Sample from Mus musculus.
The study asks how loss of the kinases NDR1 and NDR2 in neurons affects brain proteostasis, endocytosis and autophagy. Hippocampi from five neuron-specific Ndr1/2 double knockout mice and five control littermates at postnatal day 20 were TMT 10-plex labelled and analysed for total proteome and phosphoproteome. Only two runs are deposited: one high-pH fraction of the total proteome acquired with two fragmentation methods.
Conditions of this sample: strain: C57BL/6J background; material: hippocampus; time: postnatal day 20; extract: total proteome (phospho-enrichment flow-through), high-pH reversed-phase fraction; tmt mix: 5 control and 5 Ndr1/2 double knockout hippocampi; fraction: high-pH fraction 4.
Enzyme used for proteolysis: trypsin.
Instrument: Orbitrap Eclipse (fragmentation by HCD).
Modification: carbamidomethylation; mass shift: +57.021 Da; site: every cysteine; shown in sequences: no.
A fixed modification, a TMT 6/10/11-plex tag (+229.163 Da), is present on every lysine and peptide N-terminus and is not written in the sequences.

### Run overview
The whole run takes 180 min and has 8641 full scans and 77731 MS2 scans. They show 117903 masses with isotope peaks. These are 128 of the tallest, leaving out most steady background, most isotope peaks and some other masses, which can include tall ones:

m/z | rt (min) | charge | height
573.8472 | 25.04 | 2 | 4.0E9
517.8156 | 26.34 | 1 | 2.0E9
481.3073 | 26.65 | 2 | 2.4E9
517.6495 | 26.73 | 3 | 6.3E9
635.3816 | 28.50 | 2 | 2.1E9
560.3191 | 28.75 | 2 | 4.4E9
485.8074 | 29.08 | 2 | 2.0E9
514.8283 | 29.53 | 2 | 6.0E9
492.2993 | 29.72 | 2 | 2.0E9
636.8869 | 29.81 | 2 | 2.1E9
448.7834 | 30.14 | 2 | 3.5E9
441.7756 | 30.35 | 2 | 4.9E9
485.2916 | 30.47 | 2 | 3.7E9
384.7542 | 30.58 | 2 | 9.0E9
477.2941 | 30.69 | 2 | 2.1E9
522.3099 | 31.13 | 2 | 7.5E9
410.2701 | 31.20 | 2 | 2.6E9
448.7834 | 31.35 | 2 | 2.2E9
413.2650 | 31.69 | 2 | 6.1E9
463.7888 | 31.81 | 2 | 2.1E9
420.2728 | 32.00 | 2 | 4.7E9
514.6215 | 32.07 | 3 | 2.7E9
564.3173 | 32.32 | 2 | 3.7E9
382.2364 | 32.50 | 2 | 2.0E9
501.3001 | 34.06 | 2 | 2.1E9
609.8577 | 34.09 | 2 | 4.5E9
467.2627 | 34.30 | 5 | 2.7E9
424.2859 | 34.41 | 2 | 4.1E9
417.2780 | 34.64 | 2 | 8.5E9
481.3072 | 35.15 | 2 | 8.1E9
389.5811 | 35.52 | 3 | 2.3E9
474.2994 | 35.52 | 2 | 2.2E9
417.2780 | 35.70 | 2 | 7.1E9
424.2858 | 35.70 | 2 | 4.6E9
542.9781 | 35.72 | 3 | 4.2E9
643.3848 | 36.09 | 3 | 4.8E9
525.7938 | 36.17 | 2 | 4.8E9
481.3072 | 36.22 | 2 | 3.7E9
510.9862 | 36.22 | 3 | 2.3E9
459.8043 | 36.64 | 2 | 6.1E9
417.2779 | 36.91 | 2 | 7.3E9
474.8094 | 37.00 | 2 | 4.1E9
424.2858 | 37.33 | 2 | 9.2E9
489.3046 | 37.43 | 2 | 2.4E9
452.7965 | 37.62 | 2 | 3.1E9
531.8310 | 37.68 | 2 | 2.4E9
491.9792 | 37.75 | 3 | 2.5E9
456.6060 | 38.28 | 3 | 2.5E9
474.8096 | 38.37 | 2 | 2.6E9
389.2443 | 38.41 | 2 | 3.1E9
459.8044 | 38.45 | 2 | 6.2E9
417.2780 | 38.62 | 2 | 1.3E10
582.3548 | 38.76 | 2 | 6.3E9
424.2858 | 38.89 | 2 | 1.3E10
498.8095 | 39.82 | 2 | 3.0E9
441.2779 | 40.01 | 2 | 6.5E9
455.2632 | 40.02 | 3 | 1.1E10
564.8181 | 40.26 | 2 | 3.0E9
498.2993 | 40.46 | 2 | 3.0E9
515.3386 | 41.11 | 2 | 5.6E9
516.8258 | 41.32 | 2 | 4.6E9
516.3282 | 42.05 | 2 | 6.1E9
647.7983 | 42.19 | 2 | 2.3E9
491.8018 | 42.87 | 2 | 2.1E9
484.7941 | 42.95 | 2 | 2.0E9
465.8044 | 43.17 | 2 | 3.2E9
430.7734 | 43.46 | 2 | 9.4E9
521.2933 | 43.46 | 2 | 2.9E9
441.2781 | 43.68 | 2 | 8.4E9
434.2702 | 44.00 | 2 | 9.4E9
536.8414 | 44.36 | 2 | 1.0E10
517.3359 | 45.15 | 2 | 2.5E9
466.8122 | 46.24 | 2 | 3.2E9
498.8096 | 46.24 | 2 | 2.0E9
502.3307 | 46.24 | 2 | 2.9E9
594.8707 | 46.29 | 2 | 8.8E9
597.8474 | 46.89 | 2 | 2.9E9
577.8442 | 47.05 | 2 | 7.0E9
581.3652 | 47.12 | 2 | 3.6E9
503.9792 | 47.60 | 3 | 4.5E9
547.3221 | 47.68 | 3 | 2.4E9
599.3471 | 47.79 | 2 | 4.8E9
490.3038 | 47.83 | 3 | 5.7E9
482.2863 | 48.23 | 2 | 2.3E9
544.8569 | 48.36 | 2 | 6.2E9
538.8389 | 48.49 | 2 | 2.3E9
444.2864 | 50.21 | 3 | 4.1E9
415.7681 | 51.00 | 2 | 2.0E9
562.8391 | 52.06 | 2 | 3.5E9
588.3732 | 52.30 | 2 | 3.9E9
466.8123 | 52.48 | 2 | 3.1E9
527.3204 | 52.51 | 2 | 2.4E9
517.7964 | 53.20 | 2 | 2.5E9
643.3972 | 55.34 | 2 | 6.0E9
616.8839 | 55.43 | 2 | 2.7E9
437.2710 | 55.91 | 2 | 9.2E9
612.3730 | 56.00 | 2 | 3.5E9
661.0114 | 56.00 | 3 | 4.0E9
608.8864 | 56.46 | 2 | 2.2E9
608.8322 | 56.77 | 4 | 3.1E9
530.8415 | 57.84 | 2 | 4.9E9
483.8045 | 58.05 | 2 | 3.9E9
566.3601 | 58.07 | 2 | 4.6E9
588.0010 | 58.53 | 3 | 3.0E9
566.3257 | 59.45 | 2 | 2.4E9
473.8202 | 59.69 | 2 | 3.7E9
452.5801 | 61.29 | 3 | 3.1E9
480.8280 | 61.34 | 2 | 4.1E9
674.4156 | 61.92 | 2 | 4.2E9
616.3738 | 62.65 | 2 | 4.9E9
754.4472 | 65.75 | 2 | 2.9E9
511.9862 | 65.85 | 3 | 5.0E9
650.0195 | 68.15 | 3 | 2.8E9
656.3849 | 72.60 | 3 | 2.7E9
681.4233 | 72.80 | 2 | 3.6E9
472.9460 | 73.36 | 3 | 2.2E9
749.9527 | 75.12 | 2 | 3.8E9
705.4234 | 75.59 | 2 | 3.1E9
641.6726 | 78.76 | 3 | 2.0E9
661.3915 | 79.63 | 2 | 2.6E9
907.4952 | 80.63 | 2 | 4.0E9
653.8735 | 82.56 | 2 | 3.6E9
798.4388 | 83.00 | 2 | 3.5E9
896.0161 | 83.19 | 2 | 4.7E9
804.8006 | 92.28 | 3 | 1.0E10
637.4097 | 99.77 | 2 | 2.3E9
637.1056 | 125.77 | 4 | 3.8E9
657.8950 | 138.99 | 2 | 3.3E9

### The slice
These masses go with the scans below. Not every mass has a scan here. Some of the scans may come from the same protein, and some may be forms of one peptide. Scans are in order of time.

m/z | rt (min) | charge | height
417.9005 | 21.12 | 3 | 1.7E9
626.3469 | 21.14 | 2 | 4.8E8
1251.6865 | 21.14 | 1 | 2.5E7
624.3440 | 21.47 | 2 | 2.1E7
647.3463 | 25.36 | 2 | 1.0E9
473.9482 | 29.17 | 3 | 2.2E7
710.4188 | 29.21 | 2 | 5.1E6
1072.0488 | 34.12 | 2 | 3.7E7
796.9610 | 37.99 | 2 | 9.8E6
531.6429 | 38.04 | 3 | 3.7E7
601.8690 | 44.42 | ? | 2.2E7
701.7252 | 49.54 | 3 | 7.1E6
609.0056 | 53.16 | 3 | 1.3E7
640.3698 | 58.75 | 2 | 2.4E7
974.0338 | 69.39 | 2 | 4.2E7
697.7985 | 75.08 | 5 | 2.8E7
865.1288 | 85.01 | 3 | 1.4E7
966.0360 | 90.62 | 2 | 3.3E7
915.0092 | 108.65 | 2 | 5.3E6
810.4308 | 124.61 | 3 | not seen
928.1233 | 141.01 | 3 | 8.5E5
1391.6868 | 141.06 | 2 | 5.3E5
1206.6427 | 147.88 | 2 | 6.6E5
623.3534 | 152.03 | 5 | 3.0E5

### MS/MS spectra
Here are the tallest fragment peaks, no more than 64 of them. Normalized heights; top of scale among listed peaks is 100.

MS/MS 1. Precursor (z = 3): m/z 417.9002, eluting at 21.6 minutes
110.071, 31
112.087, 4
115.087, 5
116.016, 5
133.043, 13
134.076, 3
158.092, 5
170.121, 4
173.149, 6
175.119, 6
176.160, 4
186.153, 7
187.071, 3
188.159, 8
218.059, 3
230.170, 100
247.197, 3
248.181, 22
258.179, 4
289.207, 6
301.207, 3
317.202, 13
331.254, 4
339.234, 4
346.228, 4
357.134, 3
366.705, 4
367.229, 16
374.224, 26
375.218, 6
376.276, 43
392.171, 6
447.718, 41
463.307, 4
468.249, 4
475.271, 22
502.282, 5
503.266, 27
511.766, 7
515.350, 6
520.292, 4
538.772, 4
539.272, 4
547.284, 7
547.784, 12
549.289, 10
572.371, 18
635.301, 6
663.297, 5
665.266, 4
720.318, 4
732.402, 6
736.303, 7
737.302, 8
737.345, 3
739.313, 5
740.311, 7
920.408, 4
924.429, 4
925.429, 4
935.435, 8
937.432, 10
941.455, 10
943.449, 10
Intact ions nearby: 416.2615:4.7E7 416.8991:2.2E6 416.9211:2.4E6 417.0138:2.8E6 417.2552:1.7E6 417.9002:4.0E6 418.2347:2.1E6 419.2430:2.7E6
Possible identities:
#1 SGECGRK (99%)
Annotated peaks: whole tag = 230.170, y1 = 376.276, b3 = 503.266, b2 = 374.224, a3 = 475.271, y3-NH3 = 572.371, imm(C(cam)) = 133.043, b1 = 317.202, a4 = 635.301, a1 = 289.207, y4-NH3 = 732.402, y4(2+) = 375.218, y2-NH3 = 515.350, b4 = 663.297, a2 = 346.228, y4-NH3(2+) = 366.705, y6(2+) = 468.249, y2-NH3(2+) = 258.179, imm(R-NH3) = 112.087, b5 = 720.318

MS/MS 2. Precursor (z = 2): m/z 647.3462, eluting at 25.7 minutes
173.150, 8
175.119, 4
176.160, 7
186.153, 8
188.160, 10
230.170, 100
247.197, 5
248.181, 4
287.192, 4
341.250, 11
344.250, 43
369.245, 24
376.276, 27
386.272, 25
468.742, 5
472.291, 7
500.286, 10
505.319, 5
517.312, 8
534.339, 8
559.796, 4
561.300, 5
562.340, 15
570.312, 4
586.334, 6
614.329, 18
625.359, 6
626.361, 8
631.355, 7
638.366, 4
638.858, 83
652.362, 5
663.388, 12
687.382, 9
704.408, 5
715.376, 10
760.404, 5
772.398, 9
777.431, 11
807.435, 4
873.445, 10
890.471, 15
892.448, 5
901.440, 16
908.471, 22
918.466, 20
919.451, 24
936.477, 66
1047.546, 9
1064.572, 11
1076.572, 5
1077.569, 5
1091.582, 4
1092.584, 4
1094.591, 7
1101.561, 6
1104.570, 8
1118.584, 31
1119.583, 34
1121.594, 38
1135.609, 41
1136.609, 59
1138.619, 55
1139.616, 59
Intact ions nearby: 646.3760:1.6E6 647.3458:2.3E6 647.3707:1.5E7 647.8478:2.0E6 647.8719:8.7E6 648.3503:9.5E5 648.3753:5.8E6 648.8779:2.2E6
Possible identities:
#1 GPGPGGPGGAGGAR (60%)
Annotated peaks: whole tag = 230.170, b13 = 1119.583, b13-H2O = 1101.561, b6 = 652.362, b1 = 287.192, a13+i = 1092.584, y1 = 175.119, a13 = 1091.582

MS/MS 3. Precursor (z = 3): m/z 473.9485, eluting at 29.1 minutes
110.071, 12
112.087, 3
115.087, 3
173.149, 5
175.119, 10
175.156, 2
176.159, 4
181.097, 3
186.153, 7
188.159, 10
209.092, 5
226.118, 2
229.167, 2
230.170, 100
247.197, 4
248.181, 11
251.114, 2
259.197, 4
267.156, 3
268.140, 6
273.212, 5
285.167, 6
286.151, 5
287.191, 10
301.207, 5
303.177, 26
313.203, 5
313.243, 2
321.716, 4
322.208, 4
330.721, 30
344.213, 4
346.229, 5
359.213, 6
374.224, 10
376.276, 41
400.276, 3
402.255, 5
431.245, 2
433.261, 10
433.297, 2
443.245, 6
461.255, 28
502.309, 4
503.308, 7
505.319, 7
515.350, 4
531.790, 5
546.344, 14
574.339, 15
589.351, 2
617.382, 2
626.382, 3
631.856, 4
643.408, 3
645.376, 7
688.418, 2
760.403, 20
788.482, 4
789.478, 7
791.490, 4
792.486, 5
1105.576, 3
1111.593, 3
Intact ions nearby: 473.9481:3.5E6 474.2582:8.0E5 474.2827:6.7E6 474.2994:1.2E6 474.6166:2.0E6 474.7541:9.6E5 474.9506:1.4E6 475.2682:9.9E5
Possible identities:
#1 GSSLADQRK (99%)
Annotated peaks: whole tag = 230.170, y1 = 376.276, y3(2+) = 330.721, b3 = 461.255, b6 = 760.403, b4 = 574.339, a4 = 546.344, a3 = 433.261, b1 = 287.191, b2 = 374.224, b5 = 645.376, b3-H2O = 443.245, a2 = 346.229, y2-NH3 = 515.350, y3-NH3(2+) = 322.208, a1 = 259.197, y3-NH3 = 643.408, imm(R-NH3) = 112.087, a5 = 617.382

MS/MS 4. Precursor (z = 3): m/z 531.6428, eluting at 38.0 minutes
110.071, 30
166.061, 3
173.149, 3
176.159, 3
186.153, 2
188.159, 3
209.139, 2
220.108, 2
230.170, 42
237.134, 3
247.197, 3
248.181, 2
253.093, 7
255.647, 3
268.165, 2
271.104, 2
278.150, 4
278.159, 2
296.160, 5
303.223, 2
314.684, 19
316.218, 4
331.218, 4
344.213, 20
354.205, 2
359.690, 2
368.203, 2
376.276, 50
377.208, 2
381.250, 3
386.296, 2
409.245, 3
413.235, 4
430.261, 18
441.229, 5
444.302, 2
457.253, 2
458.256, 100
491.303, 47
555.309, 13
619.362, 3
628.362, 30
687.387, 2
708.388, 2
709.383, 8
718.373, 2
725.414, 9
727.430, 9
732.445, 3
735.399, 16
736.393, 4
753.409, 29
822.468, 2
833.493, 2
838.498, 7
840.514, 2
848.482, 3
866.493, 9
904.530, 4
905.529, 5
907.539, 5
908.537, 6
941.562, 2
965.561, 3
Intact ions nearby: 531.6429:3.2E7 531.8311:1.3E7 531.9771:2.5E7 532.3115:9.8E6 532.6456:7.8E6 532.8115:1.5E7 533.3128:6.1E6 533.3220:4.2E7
Possible identities:
#1 NNPPTIVHDK (99%)
Annotated peaks: b2 = 458.256, y1 = 376.276, y2 = 491.303, whole tag = 230.170, y3 = 628.362, imm(H) = 110.071, b5 = 753.409, b1 = 344.213, y3(2+) = 314.684, a2 = 430.261, b5-H2O = 735.399, b3 = 555.309, y4 = 727.430, b6 = 866.493, a5 = 725.414, a6 = 838.498, int. HD = 253.093, b2-NH3 = 441.229, int. PPT = 296.160, int. PPT-H2O = 278.150, a1 = 316.218, b6-H2O = 848.482, int. VH = 237.134, int. PPTI = 409.245, b7 = 965.561, y6 = 941.562, y5 = 840.514, int. VH-CO = 209.139

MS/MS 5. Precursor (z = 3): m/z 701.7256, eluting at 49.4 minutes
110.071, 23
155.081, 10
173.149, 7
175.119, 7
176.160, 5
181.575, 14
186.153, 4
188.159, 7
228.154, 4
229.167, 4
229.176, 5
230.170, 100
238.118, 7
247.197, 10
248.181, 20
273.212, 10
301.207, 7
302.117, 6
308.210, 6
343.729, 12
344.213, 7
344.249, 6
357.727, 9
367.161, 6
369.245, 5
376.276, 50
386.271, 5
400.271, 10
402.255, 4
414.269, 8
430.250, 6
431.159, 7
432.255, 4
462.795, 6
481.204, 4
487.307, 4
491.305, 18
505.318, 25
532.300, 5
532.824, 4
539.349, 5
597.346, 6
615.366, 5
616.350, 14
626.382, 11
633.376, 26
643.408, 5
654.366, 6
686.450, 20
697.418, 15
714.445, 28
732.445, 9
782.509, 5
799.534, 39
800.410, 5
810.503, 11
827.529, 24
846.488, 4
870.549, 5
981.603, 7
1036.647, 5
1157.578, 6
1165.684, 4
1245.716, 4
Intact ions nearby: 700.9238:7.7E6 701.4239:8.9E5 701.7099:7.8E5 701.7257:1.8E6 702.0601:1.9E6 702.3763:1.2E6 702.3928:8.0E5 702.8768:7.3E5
Possible identities:
#1 RVASALPGM(ox)ENVQEK (99%)
Annotated peaks: whole tag = 230.170, y1 = 376.276, a6 = 799.534, b5 = 714.445, y3 = 633.376, y2 = 505.318, b6 = 827.529, a5 = 686.450, b8(2+) = 491.305, b5-NH3 = 697.418, y3-NH3 = 616.350, b4-NH3 = 626.382, b6-NH3 = 810.503, y4 = 732.445, b5(2+) = 357.727, b6(2+) = 414.269, b8 = 981.603, int. PGM(ox)E = 431.159, b7(2+) = 462.795, int. PGM(ox) = 302.117, b4 = 643.408, y3-H2O = 615.366, b3-NH3 = 539.349, b1 = 386.271, y2-H2O = 487.307, y5 = 846.488

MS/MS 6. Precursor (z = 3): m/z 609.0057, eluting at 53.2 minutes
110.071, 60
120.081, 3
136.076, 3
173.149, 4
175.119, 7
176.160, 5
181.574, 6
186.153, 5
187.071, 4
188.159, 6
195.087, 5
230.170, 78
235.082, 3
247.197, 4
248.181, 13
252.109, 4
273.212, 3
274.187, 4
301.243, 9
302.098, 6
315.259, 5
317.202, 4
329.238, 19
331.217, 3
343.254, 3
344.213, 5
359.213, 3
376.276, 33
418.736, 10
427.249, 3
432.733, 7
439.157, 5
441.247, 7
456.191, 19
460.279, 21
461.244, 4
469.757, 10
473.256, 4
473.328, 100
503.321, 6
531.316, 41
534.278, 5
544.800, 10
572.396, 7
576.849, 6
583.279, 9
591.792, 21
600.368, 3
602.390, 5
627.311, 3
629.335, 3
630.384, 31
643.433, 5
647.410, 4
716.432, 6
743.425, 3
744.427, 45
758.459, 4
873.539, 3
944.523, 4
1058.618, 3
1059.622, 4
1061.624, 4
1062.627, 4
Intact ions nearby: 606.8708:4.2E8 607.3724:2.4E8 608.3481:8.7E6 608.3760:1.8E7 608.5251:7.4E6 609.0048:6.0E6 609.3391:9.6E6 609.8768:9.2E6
Possible identities:
#1 VMAVNHGEDAVPK (99%)
Annotated peaks: y2 = 473.328, whole tag = 230.170, imm(H) = 110.071, b5 = 744.427, b3 = 531.316, y1 = 376.276, b4 = 630.384, b2 = 460.279, b9(2+) = 591.792, b1 = 329.238, b7(2+) = 469.757, b9-NH3(2+) = 583.279, a1 = 301.243, b6(2+) = 441.247, b6-NH3(2+) = 432.733, y3 = 572.396, a5 = 716.432, a3 = 503.321, int. GED = 302.098, int. HGED = 439.157, int. HG = 195.087, y4 = 643.433, b8(2+) = 534.278, a4 = 602.390, b7-NH3(2+) = 461.244, int. NH = 252.109, y5 = 758.459, int. GE = 187.071, y7 = 944.523, b10(2+) = 627.311

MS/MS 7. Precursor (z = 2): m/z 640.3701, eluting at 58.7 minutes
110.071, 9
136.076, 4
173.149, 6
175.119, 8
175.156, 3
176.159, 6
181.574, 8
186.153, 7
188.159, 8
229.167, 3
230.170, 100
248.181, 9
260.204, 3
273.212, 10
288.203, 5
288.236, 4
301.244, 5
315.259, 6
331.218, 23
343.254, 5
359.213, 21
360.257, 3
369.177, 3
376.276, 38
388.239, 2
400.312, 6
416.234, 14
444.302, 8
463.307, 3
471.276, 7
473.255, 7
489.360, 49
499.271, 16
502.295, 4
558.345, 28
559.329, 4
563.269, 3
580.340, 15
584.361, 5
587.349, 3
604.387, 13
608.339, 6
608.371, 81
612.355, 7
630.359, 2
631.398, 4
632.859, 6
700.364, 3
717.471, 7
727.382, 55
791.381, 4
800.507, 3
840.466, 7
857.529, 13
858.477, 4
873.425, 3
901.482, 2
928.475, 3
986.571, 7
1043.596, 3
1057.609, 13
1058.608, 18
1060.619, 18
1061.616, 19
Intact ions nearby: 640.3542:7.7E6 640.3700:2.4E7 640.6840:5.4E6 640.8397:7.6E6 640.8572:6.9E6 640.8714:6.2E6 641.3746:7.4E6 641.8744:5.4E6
Possible identities:
#1 EGM(ox)IDIK (99%)
Annotated peaks: whole tag = 230.170, p-CH4SO(2+) = 608.371, b5-CH4SO = 727.382, y2 = 489.360, y1 = 376.276, a1 = 331.218, b1 = 359.213, b3-CH4SO = 499.271, b2 = 416.234, y3 = 604.387, y6-CH4SO = 857.529, b4-CH4SO = 612.355, y4 = 717.471, b6-CH4SO = 840.466, b5 = 791.381, y5-CH4SO = 800.507, b3 = 563.269, a2 = 388.239

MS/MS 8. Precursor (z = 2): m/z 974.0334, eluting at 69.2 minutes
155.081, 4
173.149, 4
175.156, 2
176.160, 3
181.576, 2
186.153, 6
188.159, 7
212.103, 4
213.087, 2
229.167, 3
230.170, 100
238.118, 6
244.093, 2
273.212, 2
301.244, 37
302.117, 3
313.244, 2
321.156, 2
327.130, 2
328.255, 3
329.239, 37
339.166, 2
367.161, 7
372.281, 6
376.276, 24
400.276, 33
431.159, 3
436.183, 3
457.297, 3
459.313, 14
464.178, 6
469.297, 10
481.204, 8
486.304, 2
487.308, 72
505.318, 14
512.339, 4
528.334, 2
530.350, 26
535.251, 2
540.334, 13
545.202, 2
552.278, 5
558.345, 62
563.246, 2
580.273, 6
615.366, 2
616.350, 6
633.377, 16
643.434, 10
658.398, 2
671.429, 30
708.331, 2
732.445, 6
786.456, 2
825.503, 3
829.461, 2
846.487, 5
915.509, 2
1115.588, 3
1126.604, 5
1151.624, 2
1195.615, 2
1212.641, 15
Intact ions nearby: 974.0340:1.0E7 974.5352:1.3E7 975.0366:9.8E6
Against scan 5, this peptide measures about 156.10 Da lighter. Recurring here: scan 5's y1, y2, y3, y4 and y5. Shifted by that mass: scan 5's b4 to 487.308 (b3 here), b5 to 558.345 (b4 here), b6 to 671.429 (b5 here), b8 to 825.503 (b7 here).
Possible identities:
#1 VASALPGM(ox)ENVQEK (99%)
Annotated peaks: whole tag = 230.170, b3 = 487.308, b4 = 558.345, a1 = 301.244, b1 = 329.239, b2 = 400.276, b5 = 671.429, a4 = 530.350, y1 = 376.276, y3 = 633.377, y9-CH4SO = 1212.641, y2 = 505.318, a3 = 459.313, b4-H2O = 540.334, a5 = 643.434, b3-H2O = 469.297, y4 = 732.445, a2 = 372.281, y3-NH3 = 616.350, y5 = 846.487, int. PG = 155.081, b7 = 825.503, int. PGM(ox)E = 431.159, y8-CH4SO = 1115.588, int. PGM(ox) = 302.117, y3-H2O = 615.366, b10-CH4SO = 1151.624, int. EN = 244.093, int. PGM(ox)EN = 545.202, y5-NH3 = 829.461

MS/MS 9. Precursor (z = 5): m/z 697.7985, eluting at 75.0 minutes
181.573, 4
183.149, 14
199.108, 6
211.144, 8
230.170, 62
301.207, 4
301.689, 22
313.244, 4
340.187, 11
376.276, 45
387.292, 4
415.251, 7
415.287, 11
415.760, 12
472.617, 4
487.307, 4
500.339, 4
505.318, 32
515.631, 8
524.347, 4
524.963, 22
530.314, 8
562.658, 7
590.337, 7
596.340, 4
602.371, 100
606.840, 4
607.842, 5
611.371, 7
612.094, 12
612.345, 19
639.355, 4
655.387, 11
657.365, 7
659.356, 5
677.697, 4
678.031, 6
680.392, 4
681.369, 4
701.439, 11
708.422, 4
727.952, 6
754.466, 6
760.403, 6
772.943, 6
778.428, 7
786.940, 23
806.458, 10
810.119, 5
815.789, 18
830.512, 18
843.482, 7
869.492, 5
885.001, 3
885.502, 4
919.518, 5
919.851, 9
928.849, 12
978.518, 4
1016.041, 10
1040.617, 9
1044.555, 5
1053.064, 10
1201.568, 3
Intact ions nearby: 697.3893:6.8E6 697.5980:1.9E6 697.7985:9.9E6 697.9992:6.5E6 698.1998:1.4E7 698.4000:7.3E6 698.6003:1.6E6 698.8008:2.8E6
Possible identities:
#1 KQDNRETIELTEDGKPLEVPEK (99%)
Annotated peaks: y3 = 602.371, whole tag = 230.170, y1 = 376.276, y2 = 505.318, b9(2+) = 786.940, b9(3+) = 524.963, y3(2+) = 301.689, b15(3+) = 815.789, b3 = 830.512, int. PL-CO = 183.149, b18(3+) = 928.849, b3(2+) = 415.760, y4 = 701.439, int. PLE = 340.187, int. GK = 415.287, b13(2+) = 1016.041, y7 = 1040.617, int. DGK = 530.314, int. PL = 211.144, b10(2+) = 843.482, b7-NH3(2+) = 657.365, b10(3+) = 562.658, b9-NH3(2+) = 778.428, b13(3+)+i = 678.031, y9(2+) = 727.952, int. EDGK = 659.356, b14(2+) = 1044.555, b13(3+) = 677.697, b12(3+) = 639.355, y2-H2O = 487.307, b11-NH3(2+) = 885.502, b11(3+) = 596.340, b6-NH3(2+) = 606.840, int. GK-CO = 387.292, b11-H2O(2+) = 885.001

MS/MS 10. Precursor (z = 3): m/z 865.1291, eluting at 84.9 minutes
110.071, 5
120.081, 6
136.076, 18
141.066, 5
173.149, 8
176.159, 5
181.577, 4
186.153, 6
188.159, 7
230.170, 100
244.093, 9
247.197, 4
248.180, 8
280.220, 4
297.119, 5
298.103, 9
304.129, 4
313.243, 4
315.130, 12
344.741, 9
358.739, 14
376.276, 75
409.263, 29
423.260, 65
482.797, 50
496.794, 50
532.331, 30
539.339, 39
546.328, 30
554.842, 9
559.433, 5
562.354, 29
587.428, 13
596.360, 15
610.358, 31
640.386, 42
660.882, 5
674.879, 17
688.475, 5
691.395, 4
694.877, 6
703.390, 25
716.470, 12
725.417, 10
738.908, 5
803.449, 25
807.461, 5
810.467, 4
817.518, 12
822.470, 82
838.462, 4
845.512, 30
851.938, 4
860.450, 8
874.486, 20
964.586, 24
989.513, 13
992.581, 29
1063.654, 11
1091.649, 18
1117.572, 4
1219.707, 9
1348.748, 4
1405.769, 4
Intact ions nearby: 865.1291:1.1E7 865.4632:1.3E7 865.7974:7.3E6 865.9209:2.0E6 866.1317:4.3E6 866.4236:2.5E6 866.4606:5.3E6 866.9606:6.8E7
Possible identities:
#1 KEEFVQEGAQDAYTYK (99%)
Annotated peaks: whole tag = 230.170, y1 = 376.276, b3(2+) = 423.260, b4(2+) = 496.794, y3 = 640.386, y2 = 539.339, b6(2+) = 610.358, b3 = 845.512, b5(2+) = 546.328, b4 = 992.581, b8(2+) = 703.390, y4 = 803.449, a4 = 964.586, y5 = 874.486, imm(Y) = 136.076, b5 = 1091.649, b7(2+) = 674.879, b2(2+) = 358.739, y6 = 989.513, b1 = 587.428, a3 = 817.518, int. QEG = 315.130, b2 = 716.470, a5 = 1063.654, int. QD = 244.093, b6 = 1219.707, b11(2+) = 860.450, imm(F) = 120.081, b8-NH3(2+) = 694.877, a1 = 559.433, b9(2+) = 738.908, a2 = 688.475, int. QEG-H2O = 297.119, b8 = 1405.769, b7 = 1348.748, y7 = 1117.572, b11-NH3(2+) = 851.938

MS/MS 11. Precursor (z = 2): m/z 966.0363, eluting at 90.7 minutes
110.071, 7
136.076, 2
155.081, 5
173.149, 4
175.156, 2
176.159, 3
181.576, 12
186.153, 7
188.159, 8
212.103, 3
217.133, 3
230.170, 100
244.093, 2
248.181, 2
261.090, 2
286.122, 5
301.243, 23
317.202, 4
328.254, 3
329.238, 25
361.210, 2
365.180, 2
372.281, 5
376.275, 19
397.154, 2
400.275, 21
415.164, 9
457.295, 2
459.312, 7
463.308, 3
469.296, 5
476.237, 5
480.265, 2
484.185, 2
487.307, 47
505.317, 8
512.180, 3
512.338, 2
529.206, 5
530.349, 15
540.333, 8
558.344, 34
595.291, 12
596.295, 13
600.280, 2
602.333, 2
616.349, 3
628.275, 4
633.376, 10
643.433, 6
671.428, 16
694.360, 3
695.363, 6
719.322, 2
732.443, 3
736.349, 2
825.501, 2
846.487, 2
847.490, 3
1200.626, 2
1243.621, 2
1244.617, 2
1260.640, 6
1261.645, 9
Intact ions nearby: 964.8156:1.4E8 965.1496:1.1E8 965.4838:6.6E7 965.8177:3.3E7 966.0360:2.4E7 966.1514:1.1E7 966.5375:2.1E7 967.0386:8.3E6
Compared with scan 8, this peptide measures about 15.99 Da lighter. Recurring here: that scan's b4, b5, b7, y1, y2, y3, y4 and y5.
Possible identities:
#1 VASALPGMENVQEK (99%)
Annotated peaks: whole tag = 230.170, b3 = 487.307, b4 = 558.344, b1 = 329.238, a1 = 301.243, b2 = 400.275, y1 = 376.275, b5 = 671.428, a4 = 530.349, y3 = 633.376, int. PGME = 415.164, y9+i = 1261.645, b4-H2O = 540.333, y2 = 505.317, a3 = 459.312, a5 = 643.433, y9 = 1260.640, b3-H2O = 469.296, int. PG = 155.081, int. PGMEN = 529.206, int. PGM = 286.122, a2 = 372.281, int. PGMENV = 628.275, y3-NH3 = 616.349, y4 = 732.443, b7 = 825.501, y5 = 846.487, int. EN = 244.093, y9-NH3+i = 1244.617, int. ME = 261.090, y9-NH3 = 1243.621

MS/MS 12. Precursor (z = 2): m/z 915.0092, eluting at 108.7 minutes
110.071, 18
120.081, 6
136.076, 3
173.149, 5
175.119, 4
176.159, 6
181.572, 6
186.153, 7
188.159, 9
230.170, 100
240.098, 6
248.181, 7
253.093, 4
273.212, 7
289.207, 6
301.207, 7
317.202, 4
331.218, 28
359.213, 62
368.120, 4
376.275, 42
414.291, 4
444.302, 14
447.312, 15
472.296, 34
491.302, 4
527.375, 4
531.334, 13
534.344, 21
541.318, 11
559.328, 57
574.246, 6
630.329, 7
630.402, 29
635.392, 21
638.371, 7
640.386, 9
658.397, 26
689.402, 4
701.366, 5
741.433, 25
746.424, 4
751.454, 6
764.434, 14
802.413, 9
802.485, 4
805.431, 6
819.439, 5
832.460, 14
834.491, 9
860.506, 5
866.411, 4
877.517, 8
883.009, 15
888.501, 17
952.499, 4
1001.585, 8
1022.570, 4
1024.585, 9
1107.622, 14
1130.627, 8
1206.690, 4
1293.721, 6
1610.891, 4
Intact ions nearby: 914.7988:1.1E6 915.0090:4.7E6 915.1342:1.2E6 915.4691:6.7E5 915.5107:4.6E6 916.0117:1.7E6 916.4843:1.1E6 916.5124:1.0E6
Possible identities:
#1 ELSVM(ox)FIETSAK (99%)
Annotated peaks: whole tag = 230.170, b1 = 359.213, b3 = 559.328, y1 = 376.275, b2 = 472.296, a4 = 630.402, a1 = 331.218, b4 = 658.397, b5-CH4SO = 741.433, y3 = 534.344, y4 = 635.392, b6-CH4SO = 888.501, p-CH4SO(2+) = 883.009, y2 = 447.312, a2 = 444.302, y5 = 764.434, y8-CH4SO = 1107.622, a3 = 531.334, b3-H2O = 541.318, y7 = 1024.585, b4-H2O = 640.386, b7-CH4SO = 1001.585, b8-CH4SO = 1130.627, y6 = 877.517, y10-CH4SO = 1293.721, imm(F) = 120.081, b5 = 805.431, y5-H2O = 746.424, b6 = 952.499, y9-CH4SO = 1206.690

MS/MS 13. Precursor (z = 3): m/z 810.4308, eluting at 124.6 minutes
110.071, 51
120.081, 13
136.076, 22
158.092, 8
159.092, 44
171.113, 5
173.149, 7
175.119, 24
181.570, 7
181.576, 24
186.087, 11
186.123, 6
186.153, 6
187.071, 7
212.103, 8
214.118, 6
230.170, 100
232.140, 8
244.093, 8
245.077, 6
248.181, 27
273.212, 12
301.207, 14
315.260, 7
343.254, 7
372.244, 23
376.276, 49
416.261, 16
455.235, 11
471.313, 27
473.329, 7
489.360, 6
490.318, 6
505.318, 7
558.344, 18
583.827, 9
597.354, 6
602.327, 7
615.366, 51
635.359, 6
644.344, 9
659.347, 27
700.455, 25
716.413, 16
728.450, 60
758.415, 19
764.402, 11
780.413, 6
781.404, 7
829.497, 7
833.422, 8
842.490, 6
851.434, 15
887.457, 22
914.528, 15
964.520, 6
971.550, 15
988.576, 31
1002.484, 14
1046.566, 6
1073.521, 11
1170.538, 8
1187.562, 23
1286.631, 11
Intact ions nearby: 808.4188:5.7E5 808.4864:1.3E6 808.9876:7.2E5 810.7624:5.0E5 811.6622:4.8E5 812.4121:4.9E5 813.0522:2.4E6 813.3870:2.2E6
Possible identities:
#1 YIEESIGESANLLGAM(ox)EK selected as M+1 (75%)
Annotated peaks: whole tag = 230.170, y1 = 376.276, y7-H2O = 988.576, imm(Y) = 136.076, y5-CH4SO = 716.413, b5 = 851.434, b4 = 764.402, b5-H2O = 833.422, y2 = 505.318, y6-CH4SO = 829.497, y5 = 780.413, b3 = 635.359, b6 = 964.520

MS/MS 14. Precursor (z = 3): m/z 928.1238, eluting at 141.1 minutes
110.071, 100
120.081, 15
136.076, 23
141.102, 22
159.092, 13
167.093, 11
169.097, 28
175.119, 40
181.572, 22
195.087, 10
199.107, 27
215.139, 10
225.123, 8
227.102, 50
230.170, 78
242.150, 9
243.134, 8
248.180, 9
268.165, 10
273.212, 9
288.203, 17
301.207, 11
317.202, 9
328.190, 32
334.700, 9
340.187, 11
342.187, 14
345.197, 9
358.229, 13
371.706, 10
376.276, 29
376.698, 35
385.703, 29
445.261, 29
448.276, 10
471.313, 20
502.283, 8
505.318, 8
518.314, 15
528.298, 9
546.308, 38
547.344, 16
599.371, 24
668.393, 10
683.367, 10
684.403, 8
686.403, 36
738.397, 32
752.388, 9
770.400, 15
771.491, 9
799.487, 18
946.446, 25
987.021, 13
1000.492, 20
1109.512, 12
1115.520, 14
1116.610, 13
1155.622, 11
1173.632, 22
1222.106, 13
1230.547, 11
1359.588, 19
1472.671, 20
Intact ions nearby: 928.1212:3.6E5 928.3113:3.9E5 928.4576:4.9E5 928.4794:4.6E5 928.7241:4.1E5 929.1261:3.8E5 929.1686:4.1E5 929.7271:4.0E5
Possible identities:
#1 AGLQSLETSGHLEDDFDMFALTR (99%)
Annotated peaks: imm(H) = 110.071, whole tag = 230.170, y1 = 175.119, b5 = 686.403, y6 = 738.397, b4 = 599.371, b10 = 1173.632, b3 = 471.313, y12 = 1472.671, y8 = 1000.492, y11 = 1359.588, b6 = 799.487, imm(F) = 120.081, y9 = 1115.520, b2 = 358.229, b9 = 1116.610, b1 = 301.207, y10 = 1230.547, b10-H2O = 1155.622, b5-H2O = 668.393, a1 = 273.212, a6 = 771.491

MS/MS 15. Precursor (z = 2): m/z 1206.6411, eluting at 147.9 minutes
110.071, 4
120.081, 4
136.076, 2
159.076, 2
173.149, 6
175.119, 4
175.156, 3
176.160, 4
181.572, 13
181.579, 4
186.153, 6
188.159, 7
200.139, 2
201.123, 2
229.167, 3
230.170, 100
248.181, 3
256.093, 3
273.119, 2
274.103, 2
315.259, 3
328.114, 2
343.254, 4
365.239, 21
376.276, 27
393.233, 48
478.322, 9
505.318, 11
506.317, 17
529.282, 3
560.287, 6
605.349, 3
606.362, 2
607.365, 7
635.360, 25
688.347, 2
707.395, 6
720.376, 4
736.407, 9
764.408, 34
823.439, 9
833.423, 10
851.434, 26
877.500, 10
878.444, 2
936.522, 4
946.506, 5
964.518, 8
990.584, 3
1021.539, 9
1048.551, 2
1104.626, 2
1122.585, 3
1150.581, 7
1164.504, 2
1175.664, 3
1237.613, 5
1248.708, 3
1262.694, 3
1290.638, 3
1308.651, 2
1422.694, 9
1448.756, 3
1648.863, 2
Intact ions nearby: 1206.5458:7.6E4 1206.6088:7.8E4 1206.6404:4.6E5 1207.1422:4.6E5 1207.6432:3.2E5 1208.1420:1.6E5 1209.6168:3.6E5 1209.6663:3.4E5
Possible identities:
#1 YIEESIGESANLLGAMEK (99%)
Annotated peaks: whole tag = 230.170, b1 = 393.233, b4 = 764.408, y1 = 376.276, b5 = 851.434, b3 = 635.360, a1 = 365.239, b2 = 506.317, y2 = 505.318, y6 = 877.500, b5-H2O = 833.423, a4 = 736.407, b7 = 1021.539, a5 = 823.439, a2 = 478.322, b11 = 1422.694, b6 = 964.518, a3 = 607.365, b8 = 1150.581, y4 = 707.395, b6-H2O = 946.506, b9 = 1237.613, a6 = 936.522, y12 = 1448.756, y7 = 990.584, y10 = 1262.694, a8 = 1122.585, int. GES-H2O = 256.093, y9 = 1175.664, b10-H2O = 1290.638, int. SAN = 273.119, imm(Y) = 136.076, int. SI = 201.123, b10 = 1308.651, y8 = 1104.626, b13 = 1648.863, int. GES = 274.103, int. SA = 159.076

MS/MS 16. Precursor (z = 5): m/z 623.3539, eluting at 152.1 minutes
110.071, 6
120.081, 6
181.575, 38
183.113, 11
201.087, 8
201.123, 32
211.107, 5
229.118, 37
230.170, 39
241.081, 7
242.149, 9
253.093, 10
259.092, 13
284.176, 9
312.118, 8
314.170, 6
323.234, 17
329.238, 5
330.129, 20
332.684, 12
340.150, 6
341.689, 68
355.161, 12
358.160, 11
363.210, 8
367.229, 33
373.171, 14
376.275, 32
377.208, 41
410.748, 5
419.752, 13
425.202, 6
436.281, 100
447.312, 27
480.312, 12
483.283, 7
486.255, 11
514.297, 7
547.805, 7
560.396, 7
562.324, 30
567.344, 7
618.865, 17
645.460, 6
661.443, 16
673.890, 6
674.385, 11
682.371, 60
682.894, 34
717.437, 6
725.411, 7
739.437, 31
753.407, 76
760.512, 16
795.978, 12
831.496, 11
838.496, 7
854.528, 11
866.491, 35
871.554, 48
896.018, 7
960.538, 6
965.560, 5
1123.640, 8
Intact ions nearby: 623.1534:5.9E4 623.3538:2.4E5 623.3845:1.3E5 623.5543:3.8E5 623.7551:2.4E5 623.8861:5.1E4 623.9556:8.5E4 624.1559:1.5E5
Possible identities:
#1 HLSDAIVEVEEALIQIHDPELRK (99%)
Annotated peaks: y5(2+) = 436.281, b5 = 753.407, b4(2+) = 341.689, b4 = 682.371, y5 = 871.554, b5(2+) = 377.208, whole tag = 230.170, int. VE = 229.118, b6 = 866.491, y9(2+) = 682.894, b1 = 367.229, int. LS = 201.123, y1 = 376.275, y10(2+) = 739.437, y7(2+) = 562.324, int. EEA = 330.129, y8(2+) = 618.865, y3(2+) = 323.234, int. EE = 259.092, b2 = 480.312, y11(2+) = 795.978, b4-H2O(2+) = 332.684, y5-NH3 = 854.528, y9-NH3(2+) = 674.385, int. LS-H2O = 183.113, y12(2+) = 831.496, int. EVE = 358.160, int. HD = 253.093, b3(2+) = 284.176, int. IQ = 242.149, y7 = 1123.640, int. EEA-H2O = 312.118, int. EA = 201.087, y13(2+) = 896.018, a6 = 838.496, int. EE-H2O = 241.081, b7(2+) = 483.283, b8(2+) = 547.805, b3 = 567.344, a5 = 725.411, imm(H) = 110.071, y14(2+) = 960.538, y9-H2O(2+) = 673.890, int. EAL = 314.170, int. EVE-H2O = 340.150, y3 = 645.460, b7 = 965.560, int. VE-H2O = 211.107

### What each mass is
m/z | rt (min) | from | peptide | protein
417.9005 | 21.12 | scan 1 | SGECGRK | Nrgn
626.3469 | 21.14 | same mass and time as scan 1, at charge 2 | SGECGRK | Nrgn
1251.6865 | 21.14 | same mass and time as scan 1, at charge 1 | SGECGRK | Nrgn
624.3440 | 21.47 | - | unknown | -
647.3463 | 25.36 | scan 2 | GPGPGGPGGAGGAR (uncertain) | Nrgn, if the peptide is right
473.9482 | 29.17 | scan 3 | GSSLADQRK | Tom1
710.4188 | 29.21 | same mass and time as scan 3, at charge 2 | GSSLADQRK | Tom1
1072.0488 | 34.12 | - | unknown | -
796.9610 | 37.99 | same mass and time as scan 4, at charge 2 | NNPPTIVHDK | Tom1
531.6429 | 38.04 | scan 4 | NNPPTIVHDK | Tom1
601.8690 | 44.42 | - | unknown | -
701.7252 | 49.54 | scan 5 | RVASALPGM(ox)ENVQEK | Rab6b
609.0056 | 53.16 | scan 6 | VMAVNHGEDAVPK | Avl9
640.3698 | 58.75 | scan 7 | EGM(ox)IDIK | Rab6b
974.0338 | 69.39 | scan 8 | VASALPGM(ox)ENVQEK | Rab6b
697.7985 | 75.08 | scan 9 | KQDNRETIELTEDGKPLEVPEK | Slc17a6
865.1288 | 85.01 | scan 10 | KEEFVQEGAQDAYTYK | Slc17a6
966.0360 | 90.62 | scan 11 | VASALPGMENVQEK | Rab6b
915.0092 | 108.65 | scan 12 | ELSVM(ox)FIETSAK | Rab6b
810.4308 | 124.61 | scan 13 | YIEESIGESANLLGAM(ox)EK selected as M+1 (uncertain) | Slc17a6, if the peptide is right
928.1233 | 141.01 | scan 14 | AGLQSLETSGHLEDDFDMFALTR | Tom1
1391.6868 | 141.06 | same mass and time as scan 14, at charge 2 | AGLQSLETSGHLEDDFDMFALTR | Tom1
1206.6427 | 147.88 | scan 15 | YIEESIGESANLLGAMEK | Slc17a6
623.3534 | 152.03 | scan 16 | HLSDAIVEVEEALIQIHDPELRK | Avl9

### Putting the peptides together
- Scans 3, 4 and 14: 3 peptides of Target of Myb1 membrane trafficking protein (Tom1, O88746). These scans cover residues 107-116 and 351-382 of its 492 residues.
- Scans 5, 7, 8, 11 and 12: 4 peptides of Ras-related protein Rab-6B (Rab6b, P61294). These scans cover residues 147-158, 169-183 and 186-192 of its 208 residues.
- Scans 6 and 16: 2 peptides of Late secretory pathway protein AVL9 homolog (Avl9, Q80U56). These scans cover residues 280-292 and 444-466 of its 649 residues.
- Scans 9, 10 and 15: 3 peptides of Vesicular glutamate transporter 2 (Slc17a6, Q8BLE7). These scans cover residues 34-55, 281-298 and 561-576 of its 582 residues. Scan 13 may belong here too.